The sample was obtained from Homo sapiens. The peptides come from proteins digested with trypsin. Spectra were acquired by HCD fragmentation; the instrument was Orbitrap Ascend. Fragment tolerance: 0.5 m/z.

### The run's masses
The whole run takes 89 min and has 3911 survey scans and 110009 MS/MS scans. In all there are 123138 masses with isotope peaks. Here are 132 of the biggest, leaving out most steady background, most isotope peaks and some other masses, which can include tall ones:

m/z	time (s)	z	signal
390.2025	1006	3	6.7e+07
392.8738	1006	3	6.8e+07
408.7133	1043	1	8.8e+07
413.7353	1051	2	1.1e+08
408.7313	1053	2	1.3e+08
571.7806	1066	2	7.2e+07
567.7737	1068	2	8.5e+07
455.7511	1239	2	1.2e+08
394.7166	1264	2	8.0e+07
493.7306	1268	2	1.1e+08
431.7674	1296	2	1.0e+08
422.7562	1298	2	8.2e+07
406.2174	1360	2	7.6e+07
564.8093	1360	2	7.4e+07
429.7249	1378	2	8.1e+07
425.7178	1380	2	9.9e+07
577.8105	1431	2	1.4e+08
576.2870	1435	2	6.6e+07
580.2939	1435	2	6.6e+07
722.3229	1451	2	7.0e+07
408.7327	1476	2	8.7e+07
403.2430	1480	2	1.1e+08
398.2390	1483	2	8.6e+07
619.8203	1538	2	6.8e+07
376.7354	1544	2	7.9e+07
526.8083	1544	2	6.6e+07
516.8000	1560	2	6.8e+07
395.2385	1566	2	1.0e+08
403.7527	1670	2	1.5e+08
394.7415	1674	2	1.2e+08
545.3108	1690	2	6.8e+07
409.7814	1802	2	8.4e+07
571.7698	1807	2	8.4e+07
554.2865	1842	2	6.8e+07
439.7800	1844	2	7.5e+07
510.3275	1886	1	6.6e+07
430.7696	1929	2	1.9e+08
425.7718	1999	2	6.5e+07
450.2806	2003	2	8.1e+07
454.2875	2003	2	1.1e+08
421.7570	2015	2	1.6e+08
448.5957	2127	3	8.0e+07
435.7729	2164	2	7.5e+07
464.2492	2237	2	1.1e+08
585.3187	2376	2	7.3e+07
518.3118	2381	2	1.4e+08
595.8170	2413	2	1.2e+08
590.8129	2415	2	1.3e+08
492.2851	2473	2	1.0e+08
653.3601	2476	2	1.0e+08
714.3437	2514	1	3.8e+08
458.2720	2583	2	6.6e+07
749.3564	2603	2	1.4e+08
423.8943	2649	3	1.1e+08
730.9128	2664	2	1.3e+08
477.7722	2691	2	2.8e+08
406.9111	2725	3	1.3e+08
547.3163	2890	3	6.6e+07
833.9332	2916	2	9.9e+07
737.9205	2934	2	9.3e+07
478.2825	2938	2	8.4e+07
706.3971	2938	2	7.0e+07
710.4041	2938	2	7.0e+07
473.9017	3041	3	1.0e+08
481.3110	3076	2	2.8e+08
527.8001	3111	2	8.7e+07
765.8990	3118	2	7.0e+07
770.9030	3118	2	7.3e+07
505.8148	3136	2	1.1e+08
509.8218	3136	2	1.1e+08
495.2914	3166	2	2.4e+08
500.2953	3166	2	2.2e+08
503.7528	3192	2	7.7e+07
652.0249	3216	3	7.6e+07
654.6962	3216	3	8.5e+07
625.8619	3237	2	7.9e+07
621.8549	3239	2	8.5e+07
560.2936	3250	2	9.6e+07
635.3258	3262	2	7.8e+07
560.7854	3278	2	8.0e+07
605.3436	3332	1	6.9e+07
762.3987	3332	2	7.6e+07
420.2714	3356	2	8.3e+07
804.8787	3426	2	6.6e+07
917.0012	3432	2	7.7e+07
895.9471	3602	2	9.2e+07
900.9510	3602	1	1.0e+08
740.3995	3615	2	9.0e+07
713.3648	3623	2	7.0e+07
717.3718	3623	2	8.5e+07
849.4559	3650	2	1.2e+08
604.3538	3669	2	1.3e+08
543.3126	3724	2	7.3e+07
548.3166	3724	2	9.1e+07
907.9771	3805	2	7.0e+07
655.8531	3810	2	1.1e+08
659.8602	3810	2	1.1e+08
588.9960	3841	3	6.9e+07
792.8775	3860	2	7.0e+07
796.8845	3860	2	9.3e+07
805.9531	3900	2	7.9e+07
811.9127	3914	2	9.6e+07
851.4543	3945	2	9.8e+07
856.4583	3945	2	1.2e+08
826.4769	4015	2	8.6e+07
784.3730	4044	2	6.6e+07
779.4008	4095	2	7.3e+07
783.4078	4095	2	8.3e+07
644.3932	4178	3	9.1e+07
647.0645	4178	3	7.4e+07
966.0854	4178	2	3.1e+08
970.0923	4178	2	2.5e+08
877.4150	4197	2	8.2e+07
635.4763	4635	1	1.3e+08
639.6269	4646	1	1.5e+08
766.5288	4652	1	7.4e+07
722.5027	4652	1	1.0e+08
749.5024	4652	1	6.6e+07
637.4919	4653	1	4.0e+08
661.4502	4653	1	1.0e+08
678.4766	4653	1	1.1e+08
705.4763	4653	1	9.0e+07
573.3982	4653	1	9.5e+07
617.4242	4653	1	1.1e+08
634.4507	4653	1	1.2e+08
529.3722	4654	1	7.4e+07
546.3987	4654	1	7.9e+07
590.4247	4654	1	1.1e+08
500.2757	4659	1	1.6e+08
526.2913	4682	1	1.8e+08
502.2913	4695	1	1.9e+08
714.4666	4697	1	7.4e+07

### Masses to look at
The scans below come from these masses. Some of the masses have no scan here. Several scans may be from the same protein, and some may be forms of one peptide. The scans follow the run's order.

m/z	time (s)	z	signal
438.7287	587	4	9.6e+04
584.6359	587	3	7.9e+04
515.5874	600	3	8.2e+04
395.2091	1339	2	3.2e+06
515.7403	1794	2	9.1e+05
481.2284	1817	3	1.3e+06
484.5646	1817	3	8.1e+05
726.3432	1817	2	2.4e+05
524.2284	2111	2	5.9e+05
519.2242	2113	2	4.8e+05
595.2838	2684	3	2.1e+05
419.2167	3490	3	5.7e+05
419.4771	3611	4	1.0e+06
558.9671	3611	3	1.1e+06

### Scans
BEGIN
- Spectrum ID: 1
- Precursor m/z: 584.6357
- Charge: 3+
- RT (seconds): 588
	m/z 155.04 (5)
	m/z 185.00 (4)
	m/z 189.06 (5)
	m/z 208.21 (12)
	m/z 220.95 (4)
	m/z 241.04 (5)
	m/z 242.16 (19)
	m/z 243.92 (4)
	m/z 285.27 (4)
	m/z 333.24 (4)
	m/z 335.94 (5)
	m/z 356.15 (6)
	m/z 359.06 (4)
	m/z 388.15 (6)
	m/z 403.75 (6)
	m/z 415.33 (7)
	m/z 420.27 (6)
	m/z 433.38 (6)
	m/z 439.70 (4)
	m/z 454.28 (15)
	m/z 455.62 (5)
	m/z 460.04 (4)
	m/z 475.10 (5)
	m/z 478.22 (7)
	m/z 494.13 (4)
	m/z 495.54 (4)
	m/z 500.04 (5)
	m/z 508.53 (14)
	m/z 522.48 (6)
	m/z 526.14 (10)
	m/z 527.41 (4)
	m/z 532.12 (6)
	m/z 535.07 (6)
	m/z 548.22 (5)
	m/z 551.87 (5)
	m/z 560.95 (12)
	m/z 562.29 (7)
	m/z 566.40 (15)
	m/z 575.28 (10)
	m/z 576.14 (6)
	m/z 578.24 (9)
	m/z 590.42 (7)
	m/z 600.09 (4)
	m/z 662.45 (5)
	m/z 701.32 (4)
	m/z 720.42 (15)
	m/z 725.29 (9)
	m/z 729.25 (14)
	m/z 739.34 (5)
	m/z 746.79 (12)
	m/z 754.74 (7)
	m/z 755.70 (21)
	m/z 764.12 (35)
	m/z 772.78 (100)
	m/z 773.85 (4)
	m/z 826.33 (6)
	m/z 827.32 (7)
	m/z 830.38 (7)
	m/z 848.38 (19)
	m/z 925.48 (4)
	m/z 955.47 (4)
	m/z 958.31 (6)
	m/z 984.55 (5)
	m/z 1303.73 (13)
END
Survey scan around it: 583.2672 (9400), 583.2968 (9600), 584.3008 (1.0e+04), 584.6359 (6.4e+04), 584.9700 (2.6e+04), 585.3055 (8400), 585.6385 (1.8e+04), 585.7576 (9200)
Proposed peptides:
1) AK(+8)SEENTK(+8)EEK(+8)PDSK(+8) (confidence 99%)
Identified fragments: 208.21 -> b2 | 242.16 -> y2 | 454.28 -> y4 | 508.53 -> b9-H2O²⁺ | 560.95 -> y14³⁺ | 590.42 -> y5 | 701.32 -> y6-H2O | 720.42 -> y12-H2O²⁺ | 729.25 -> y12²⁺ | 746.79 -> b13-H2O²⁺ | 755.70 -> b13²⁺ | 764.12 -> y13-H2O²⁺ | 772.78 -> y13²⁺ | 848.38 -> y7 | 984.55 -> y8

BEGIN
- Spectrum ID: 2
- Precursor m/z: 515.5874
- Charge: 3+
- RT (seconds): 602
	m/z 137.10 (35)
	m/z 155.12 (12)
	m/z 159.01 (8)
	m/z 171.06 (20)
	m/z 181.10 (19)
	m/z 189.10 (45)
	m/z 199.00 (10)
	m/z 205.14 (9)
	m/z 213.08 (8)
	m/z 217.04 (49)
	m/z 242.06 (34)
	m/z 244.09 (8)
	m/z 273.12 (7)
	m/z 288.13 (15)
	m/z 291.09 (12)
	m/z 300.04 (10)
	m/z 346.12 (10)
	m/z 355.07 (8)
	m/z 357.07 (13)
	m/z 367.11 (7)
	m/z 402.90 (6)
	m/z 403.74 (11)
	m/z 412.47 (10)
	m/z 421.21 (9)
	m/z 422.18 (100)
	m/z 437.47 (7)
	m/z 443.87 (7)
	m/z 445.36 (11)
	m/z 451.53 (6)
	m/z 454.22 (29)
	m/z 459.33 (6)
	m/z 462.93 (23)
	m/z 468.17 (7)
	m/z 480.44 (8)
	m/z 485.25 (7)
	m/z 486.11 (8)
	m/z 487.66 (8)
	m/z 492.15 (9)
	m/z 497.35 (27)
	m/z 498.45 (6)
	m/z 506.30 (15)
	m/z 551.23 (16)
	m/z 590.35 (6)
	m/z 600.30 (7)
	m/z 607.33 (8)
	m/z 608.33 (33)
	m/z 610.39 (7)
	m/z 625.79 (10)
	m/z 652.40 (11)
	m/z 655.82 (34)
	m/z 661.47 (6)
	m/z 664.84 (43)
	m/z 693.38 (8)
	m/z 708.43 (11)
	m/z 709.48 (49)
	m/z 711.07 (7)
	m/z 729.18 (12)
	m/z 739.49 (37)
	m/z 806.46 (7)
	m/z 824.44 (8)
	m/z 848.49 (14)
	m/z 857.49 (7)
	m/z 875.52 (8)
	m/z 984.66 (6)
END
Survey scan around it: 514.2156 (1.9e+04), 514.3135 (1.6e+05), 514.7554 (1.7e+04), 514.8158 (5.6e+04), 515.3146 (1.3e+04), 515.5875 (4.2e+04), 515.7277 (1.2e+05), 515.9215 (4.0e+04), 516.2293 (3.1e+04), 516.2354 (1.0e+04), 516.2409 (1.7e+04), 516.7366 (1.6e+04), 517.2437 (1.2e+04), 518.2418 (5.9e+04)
Against scan 1, this peptide measures about 207.14 Da lighter. The peaks in common include that scan's y2, y4, y5, y7, y8 and y12²⁺. Shifted by that mass, divided by the ion's charge: that scan's b13²⁺ to 652.40 (b11²⁺ here).
Proposed peptides:
1) SEENTK(+8)EEK(+8)PDSK(+8) (confidence 99%)
Identified fragments: 137.10 -> y1-H2O | 155.12 -> y1 | 189.10 -> a2 | 199.00 -> b2-H2O | 217.04 -> b2 | 242.06 -> y2 | 346.12 -> b3 | 357.07 -> y3 | 454.22 -> y4 | 590.35 -> y5 | 600.30 -> y10²⁺ | 652.40 -> b11²⁺ | 655.82 -> y11-H2O²⁺ | 664.84 -> y11²⁺ | 729.18 -> y12²⁺ | 848.49 -> y7 | 984.66 -> y8

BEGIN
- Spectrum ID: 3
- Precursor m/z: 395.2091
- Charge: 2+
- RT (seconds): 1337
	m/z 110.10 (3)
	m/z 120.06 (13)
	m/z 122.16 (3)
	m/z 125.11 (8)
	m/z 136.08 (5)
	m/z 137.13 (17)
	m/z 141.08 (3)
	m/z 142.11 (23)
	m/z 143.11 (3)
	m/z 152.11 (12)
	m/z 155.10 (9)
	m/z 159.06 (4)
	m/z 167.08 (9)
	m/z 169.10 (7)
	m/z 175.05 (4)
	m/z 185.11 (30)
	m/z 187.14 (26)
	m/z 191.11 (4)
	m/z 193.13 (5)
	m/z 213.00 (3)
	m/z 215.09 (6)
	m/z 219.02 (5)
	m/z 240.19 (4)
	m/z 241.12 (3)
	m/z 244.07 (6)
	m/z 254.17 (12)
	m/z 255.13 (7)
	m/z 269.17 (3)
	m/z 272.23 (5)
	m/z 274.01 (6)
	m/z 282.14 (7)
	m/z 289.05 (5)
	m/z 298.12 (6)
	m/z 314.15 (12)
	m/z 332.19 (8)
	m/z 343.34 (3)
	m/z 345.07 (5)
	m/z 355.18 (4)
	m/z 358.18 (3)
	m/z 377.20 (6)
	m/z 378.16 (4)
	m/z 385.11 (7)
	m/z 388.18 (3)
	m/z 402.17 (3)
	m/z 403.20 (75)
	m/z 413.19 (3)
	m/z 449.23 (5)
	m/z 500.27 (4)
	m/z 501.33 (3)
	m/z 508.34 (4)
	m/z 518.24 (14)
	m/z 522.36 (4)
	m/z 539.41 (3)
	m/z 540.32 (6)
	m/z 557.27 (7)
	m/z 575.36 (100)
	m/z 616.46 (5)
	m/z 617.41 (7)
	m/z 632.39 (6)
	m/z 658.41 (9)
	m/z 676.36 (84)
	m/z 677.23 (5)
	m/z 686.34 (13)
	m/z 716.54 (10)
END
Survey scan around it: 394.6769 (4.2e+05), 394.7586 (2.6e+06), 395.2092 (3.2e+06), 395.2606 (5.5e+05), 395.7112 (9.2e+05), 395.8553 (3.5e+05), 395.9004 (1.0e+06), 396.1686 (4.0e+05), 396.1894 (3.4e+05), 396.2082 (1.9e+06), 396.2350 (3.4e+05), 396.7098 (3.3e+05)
Proposed peptides:
1) LTGDAFR(+10) (confidence 99%)
Identified fragments: 120.06 -> imm F | 167.08 -> y1-H2O | 185.11 -> y1 | 187.14 -> a2 | 215.09 -> b2 | 244.07 -> a3 | 254.17 -> b3-H2O | 272.23 -> b3 | 314.15 -> y2-H2O | 332.19 -> y2 | 403.20 -> y3 | 500.27 -> y4-H2O | 518.24 -> y4 | 557.27 -> y5-H2O | 575.36 -> y5 | 676.36 -> y6 | 677.23 -> y6 M+1

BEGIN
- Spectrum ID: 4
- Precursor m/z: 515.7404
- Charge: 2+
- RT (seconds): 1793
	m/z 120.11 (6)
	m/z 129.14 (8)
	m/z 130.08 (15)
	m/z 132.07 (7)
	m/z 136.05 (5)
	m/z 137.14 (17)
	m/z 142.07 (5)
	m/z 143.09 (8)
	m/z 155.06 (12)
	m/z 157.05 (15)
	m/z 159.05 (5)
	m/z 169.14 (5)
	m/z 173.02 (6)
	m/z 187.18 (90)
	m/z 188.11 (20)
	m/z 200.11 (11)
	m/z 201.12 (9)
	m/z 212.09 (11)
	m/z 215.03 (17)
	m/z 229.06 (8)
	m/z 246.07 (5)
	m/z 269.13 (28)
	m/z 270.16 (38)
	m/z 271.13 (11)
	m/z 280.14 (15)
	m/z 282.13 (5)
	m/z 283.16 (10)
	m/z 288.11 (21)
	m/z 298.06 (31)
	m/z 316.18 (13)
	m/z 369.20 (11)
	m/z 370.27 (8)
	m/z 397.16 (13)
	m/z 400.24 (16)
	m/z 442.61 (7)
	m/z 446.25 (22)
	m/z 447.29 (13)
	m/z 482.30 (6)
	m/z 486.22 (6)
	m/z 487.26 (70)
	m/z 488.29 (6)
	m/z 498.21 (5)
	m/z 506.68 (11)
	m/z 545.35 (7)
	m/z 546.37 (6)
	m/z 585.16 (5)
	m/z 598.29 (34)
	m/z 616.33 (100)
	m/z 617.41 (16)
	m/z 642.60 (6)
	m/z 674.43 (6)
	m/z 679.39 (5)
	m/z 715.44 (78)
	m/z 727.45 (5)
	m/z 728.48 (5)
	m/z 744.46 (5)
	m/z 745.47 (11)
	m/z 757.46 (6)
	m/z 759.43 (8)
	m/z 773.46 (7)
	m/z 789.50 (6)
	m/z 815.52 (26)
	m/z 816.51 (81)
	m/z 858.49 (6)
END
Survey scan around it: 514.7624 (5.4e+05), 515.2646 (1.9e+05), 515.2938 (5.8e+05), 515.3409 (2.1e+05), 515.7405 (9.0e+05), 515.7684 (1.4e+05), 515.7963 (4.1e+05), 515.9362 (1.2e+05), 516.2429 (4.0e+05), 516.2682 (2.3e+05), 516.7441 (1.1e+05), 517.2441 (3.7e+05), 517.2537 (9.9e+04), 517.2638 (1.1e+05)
Proposed peptides:
1) EWVESMGGK(+8) (confidence 99%)
Identified fragments: 137.14 -> y1-H2O | 155.06 -> y1 | 159.05 -> imm W | 212.09 -> y2 | 269.13 -> y3 | 288.11 -> a2 | 298.06 -> b2-H2O | 316.18 -> b2 | 397.16 -> b3-H2O | 400.24 -> y4 | 487.26 -> y5 | 488.29 -> y5 M+1 | 506.68 -> prec-H2O²⁺ | 616.33 -> y6 | 617.41 -> y6 M+1 | 715.44 -> y7 | 744.46 -> b6-H2O | 858.49 -> b8-H2O

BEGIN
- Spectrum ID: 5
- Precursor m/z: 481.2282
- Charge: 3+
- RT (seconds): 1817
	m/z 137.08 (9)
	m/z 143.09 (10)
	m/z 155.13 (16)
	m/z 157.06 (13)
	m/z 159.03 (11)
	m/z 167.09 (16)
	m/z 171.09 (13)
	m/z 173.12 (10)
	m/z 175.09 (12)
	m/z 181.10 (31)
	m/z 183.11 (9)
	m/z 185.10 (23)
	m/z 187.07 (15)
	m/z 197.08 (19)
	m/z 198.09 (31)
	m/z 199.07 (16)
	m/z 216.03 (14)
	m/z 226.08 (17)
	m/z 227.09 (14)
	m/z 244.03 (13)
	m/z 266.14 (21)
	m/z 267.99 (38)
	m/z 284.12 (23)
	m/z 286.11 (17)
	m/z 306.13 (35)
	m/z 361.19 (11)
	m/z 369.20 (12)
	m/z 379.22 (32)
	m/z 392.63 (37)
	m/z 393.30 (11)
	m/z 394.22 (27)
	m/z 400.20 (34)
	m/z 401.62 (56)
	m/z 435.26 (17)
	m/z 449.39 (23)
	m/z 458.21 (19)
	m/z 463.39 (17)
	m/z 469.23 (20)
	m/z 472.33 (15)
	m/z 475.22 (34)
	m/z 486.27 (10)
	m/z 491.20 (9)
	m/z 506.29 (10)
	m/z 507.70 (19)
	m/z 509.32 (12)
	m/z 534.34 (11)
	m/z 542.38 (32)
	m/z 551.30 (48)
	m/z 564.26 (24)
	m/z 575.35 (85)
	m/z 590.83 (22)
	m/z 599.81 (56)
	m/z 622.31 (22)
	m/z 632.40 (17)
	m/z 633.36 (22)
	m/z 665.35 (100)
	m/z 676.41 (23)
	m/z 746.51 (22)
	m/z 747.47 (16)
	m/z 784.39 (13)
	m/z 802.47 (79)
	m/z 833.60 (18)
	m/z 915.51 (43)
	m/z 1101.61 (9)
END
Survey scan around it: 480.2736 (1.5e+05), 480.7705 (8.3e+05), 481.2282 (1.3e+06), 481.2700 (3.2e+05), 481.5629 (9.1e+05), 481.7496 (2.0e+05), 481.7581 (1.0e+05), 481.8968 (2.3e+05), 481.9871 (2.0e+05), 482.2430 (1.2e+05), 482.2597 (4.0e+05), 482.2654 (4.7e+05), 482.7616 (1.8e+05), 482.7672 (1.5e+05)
Proposed peptides:
1) QDPSVLHTEEMR (confidence 99%)
Identified fragments: 175.09 -> y1 | 226.08 -> b2-H2O | 244.03 -> b2 | 306.13 -> y2 | 400.20 -> a4 or y10³⁺ | 401.62 -> y6²⁺ | 435.26 -> y3 | 449.39 -> y7-H2O²⁺ | 458.21 -> y7²⁺ | 475.22 -> prec-H2O³⁺ | 507.70 -> y8²⁺ | 509.32 -> b5-H2O | 551.30 -> y9²⁺ | 564.26 -> y4 | 599.81 -> y10²⁺ | 665.35 -> y5 | 784.39 -> y6-H2O | 802.47 -> y6 | 915.51 -> y7 | 1101.61 -> y9

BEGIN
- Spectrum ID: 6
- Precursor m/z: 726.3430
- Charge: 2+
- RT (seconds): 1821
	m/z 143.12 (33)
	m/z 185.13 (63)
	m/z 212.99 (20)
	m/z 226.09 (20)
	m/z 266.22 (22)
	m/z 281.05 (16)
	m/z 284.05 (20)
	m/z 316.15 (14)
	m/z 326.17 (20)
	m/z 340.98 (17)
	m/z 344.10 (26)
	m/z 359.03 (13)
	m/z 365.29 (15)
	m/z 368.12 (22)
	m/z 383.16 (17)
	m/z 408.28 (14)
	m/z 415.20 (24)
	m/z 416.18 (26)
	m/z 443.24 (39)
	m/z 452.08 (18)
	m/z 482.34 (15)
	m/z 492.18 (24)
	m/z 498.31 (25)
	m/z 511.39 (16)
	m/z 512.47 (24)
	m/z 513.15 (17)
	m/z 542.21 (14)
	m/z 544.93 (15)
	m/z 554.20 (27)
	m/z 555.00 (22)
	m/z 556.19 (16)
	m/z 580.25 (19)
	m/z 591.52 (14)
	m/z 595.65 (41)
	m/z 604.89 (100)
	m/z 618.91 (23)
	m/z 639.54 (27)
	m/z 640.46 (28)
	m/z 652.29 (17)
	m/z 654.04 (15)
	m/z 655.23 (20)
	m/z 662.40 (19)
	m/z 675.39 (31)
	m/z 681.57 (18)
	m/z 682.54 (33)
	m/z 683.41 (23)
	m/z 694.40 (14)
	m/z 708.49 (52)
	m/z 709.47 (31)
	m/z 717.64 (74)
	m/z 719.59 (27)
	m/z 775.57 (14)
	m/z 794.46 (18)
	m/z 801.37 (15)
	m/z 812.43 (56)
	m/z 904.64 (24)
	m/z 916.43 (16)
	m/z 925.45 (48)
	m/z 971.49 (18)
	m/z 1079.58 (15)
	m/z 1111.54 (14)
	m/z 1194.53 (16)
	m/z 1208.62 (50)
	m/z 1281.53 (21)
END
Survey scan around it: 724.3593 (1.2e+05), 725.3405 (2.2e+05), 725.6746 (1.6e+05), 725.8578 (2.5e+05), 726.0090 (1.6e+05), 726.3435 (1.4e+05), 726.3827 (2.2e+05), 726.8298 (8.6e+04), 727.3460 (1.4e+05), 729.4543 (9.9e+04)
Compared with scan 5, the neutral mass is about 10.01 Da heavier. Shifted by that mass: that scan's y1 to 185.13, y2 to 316.15, y5 to 675.39, y6 to 812.43, y7 to 925.45.
Proposed peptides:
1) QDPSVLHTEEMR(+10) (confidence 99%)
Identified fragments: 185.13 -> y1 | 226.09 -> b2-H2O | 316.15 -> y2 | 604.89 -> y10²⁺ | 640.46 -> b6 | 662.40 -> y11²⁺ | 675.39 -> y5 | 717.64 -> prec-H2O²⁺ | 812.43 -> y6 | 925.45 -> y7 | 1111.54 -> y9 | 1208.62 -> y10

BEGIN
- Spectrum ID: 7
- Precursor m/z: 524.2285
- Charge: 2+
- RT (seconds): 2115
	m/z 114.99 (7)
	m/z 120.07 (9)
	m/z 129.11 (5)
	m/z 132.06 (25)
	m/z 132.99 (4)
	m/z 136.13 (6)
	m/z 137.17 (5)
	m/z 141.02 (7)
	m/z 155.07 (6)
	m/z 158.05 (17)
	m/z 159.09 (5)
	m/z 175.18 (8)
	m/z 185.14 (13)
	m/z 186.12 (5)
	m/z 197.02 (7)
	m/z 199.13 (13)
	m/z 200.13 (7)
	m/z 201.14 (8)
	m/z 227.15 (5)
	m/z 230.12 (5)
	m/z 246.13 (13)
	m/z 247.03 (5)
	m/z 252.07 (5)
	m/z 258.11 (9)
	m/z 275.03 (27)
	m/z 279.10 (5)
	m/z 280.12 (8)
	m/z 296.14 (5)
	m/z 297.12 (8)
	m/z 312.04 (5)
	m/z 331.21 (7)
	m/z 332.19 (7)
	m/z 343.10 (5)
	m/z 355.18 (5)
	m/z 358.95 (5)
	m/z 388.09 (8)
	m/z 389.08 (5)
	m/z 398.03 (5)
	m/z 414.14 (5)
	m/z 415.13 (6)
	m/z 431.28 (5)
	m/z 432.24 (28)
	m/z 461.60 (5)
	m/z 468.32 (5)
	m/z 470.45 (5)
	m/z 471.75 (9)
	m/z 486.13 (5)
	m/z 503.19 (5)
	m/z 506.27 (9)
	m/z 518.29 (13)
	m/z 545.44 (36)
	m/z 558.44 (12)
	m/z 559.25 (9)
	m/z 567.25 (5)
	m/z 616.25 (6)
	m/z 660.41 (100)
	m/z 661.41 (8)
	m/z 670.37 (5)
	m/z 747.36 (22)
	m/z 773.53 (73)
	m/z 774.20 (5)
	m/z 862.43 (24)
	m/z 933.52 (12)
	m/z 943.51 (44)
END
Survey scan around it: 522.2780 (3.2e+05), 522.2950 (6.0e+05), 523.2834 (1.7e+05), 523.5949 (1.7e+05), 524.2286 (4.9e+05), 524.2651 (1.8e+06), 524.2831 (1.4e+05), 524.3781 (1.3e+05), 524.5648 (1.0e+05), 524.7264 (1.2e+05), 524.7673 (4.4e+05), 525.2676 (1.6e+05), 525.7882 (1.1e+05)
Proposed peptides:
1) NADNDWFR(+10) (confidence 90%)
Identified fragments: 120.07 -> imm F | 158.05 -> a2 | 185.14 -> y1 | 186.12 -> b2 | 332.19 -> y2 | 415.13 -> b4 | 518.29 -> y3 | 616.25 -> y4-NH3 | 747.36 -> y5 | 862.43 -> y6 | 933.52 -> y7

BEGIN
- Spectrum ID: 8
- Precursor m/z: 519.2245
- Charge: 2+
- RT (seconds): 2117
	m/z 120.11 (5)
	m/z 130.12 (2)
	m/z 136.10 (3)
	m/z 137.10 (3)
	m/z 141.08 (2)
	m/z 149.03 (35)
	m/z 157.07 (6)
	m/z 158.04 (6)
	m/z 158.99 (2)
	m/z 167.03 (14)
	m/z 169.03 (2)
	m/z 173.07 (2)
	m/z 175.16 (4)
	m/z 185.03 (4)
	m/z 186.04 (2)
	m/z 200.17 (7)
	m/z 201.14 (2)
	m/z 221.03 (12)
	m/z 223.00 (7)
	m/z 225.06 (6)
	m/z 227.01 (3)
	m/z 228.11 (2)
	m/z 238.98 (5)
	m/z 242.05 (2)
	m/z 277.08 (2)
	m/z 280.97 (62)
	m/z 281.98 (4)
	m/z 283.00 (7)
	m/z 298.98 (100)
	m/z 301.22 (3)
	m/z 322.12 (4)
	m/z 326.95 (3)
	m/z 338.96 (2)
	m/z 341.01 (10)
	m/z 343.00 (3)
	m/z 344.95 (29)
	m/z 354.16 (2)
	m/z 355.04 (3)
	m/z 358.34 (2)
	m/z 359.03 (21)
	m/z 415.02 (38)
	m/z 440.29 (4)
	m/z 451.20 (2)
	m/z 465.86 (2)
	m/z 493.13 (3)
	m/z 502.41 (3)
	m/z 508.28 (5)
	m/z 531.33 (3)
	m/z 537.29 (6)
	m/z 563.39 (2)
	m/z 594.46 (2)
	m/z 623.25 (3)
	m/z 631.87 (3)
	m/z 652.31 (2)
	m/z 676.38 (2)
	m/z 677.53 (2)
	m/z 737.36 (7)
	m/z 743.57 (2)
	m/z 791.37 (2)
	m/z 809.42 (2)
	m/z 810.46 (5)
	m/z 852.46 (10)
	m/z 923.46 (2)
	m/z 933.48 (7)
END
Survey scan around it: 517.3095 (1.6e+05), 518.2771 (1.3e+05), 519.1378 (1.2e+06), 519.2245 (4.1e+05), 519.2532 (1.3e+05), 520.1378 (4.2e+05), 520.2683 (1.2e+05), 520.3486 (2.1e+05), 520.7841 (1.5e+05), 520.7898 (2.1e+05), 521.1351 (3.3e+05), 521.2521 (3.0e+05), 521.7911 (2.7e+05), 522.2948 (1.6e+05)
Against scan 7, the neutral mass is about 10.01 Da lighter. The peaks in common include scan 7's b4. Moved by the same mass: that scan's y1 to 175.16, y2 to 322.12, y3 to 508.28, y5 to 737.36, y6 to 852.46.
Proposed peptides:
1) NADNDWFR (confidence 90%)
Identified fragments: 120.11 -> imm F | 169.03 -> b2-NH3 | 175.16 -> y1 | 301.22 -> b3 | 322.12 -> y2 | 415.02 -> b4 | 508.28 -> y3 | 623.25 -> y4 | 737.36 -> y5 | 852.46 -> y6 | 923.46 -> y7

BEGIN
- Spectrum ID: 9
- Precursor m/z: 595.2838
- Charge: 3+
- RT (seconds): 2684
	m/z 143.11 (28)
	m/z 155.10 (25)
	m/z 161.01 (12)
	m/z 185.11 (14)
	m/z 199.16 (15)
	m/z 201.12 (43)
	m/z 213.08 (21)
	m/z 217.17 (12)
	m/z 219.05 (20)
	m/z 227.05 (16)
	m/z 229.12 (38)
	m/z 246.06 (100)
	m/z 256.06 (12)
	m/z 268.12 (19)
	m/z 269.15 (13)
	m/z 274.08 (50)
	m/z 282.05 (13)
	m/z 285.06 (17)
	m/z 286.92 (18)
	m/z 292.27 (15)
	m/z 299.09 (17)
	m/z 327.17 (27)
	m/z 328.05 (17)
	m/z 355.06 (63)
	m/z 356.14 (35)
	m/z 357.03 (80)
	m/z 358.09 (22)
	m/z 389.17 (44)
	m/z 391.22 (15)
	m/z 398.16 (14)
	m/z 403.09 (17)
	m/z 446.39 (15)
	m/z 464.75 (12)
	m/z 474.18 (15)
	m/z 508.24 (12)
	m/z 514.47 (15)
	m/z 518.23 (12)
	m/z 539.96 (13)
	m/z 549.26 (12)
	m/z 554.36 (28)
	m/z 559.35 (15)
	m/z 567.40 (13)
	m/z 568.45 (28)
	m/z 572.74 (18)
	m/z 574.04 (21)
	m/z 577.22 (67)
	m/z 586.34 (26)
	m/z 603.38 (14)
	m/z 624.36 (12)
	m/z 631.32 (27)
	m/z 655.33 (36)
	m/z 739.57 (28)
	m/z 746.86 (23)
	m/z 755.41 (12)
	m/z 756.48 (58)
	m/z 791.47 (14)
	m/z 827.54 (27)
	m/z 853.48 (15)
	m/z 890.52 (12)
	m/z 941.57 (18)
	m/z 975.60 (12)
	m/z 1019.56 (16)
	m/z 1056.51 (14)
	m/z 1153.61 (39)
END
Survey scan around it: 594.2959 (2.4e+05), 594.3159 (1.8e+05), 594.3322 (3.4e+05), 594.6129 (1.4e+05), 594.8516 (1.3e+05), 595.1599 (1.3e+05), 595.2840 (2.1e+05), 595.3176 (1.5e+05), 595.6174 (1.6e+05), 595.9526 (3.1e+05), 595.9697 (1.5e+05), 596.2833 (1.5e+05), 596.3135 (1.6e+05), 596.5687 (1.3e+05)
Proposed peptides:
1) C(cam)IDLEPDNATTYVHK(+8) (confidence 99%)
Identified fragments: 155.10 -> y1 | 246.06 -> a2 | 274.08 -> b2 | 292.27 -> y2 | 389.17 -> b3 | 391.22 -> y3 | 554.36 -> y4 | 568.45 -> y10-H2O²⁺ | 577.22 -> y10²⁺ | 631.32 -> b5 | 655.33 -> y5 | 746.86 -> b13²⁺ or y13-H2O²⁺ | 756.48 -> y6 | 827.54 -> y7 | 941.57 -> y8 | 1056.51 -> y9 | 1153.61 -> y10

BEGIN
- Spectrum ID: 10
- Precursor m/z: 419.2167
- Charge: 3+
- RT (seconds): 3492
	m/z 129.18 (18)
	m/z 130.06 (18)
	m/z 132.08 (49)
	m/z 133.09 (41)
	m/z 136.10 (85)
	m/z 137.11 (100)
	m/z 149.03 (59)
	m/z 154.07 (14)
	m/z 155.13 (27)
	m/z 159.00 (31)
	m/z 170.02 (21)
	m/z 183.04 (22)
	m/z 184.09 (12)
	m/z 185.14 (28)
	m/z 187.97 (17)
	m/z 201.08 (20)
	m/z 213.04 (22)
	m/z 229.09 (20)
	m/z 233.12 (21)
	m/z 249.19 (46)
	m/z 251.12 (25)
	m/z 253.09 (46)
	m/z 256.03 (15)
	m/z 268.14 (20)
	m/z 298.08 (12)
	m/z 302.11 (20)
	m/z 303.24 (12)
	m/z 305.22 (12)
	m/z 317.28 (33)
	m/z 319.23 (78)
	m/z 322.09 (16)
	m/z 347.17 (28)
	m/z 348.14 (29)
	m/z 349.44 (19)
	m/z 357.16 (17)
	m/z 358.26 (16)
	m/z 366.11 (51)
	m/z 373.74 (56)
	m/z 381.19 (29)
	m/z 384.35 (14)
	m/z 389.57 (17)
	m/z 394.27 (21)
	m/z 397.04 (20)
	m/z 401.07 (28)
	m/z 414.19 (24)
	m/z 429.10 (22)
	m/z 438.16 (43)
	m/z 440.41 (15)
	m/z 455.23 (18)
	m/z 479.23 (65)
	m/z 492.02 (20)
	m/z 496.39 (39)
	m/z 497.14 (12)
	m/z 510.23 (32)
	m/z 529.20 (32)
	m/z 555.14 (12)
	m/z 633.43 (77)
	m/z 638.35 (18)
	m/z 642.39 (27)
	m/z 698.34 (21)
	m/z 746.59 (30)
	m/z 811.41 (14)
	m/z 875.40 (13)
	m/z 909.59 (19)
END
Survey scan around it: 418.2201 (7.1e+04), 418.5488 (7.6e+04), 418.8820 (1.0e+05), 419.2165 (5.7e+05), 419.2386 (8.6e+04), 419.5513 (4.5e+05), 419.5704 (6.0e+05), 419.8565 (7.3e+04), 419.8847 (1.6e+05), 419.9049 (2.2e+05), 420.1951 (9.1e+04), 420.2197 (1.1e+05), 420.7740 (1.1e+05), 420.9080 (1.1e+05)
Proposed peptides:
1) C(cam)WYIHDLLK(+8) (confidence 99%)
Identified fragments: 136.10 -> imm Y | 137.11 -> y1-H2O | 155.13 -> y1 | 159.00 -> imm W | 268.14 -> y2 | 317.28 -> y5²⁺ | 319.23 -> a2 | 347.17 -> b2 | 366.11 -> y8³⁺ | 373.74 -> y6²⁺ | 438.16 -> b6²⁺ | 455.23 -> y7²⁺ | 496.39 -> y4 | 510.23 -> b3 | 633.43 -> y5 | 746.59 -> y6 | 875.40 -> b6 | 909.59 -> y7

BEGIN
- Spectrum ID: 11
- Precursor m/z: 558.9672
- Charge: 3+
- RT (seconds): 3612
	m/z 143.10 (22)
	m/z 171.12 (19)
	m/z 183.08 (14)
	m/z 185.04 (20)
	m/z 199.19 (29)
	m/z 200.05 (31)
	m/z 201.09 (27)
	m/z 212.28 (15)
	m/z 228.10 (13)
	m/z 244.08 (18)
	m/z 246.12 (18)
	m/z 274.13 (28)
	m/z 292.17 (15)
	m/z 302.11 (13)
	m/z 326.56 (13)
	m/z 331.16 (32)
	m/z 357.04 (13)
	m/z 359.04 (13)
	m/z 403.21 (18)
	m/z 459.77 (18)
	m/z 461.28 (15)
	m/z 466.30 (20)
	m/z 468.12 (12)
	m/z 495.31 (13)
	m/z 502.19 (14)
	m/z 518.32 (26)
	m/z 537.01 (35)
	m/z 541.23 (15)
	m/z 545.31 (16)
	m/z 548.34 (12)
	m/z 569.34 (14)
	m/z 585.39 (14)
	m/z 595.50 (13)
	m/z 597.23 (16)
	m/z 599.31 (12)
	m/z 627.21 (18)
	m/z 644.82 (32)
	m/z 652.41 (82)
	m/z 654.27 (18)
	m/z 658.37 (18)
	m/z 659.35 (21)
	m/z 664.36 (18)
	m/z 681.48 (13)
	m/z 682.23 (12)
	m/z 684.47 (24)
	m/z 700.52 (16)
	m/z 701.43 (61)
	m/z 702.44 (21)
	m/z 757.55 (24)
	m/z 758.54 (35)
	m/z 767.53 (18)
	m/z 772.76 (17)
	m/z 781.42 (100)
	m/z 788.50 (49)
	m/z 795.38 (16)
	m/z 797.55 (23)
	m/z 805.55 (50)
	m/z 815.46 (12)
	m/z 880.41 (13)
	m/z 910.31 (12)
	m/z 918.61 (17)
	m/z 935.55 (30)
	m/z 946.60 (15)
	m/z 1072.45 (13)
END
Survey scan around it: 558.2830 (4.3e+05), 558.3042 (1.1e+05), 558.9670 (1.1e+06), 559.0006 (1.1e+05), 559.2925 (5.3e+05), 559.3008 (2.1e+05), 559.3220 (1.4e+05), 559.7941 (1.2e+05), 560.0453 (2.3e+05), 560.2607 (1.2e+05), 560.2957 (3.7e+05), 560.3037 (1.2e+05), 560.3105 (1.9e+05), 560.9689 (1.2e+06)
Proposed peptides:
1) IC(cam)LTDHFK(+8)PLWAR(+10) (confidence 99%)
Identified fragments: 185.04 -> y1 | 246.12 -> a2 | 274.13 -> b2 | 537.01 -> y8²⁺ | 644.82 -> y10²⁺ | 652.41 -> y5 | 701.43 -> y11²⁺ | 781.42 -> y12²⁺ | 788.50 -> y6 | 935.55 -> y7

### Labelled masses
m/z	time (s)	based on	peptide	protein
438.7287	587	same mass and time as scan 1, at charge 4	AK(+8)SEENTK(+8)EEK(+8)PDSK(+8)	ST13 (or a close relative)
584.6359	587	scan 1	AK(+8)SEENTK(+8)EEK(+8)PDSK(+8)	ST13 (or a close relative)
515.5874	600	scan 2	SEENTK(+8)EEK(+8)PDSK(+8)	ST13 (or a close relative)
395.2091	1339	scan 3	LTGDAFR(+10)	TXNDC12
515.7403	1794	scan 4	EWVESMGGK(+8)	ST13 (or a close relative)
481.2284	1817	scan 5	QDPSVLHTEEMR	ST13 (or a close relative)
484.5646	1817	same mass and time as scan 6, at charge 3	QDPSVLHTEEMR(+10)	ST13 (or a close relative)
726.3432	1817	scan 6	QDPSVLHTEEMR(+10)	ST13 (or a close relative)
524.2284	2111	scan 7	NADNDWFR(+10)	UFC1
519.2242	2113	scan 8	NADNDWFR	UFC1
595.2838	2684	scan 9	C(cam)IDLEPDNATTYVHK(+8)	TOMM70
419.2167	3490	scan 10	C(cam)WYIHDLLK(+8)	UFC1
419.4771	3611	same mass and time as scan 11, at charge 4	IC(cam)LTDHFK(+8)PLWAR(+10)	UFC1
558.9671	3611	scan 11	IC(cam)LTDHFK(+8)PLWAR(+10)	UFC1

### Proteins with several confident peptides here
- Scans 1, 2, 4, 5 and 6: 4 peptides of Hsc70-interacting protein (ST13, P50502). These scans cover residues 18-29, 33-41 and 49-63 of its 369 residues. Each could also come from a close relative.
- Scans 7, 8, 10 and 11: 3 peptides of Ubiquitin-fold modifier-conjugating enzyme 1 (UFC1, Q9Y3C8). These scans cover residues 48-55, 69-77 and 115-127 of its 167 residues.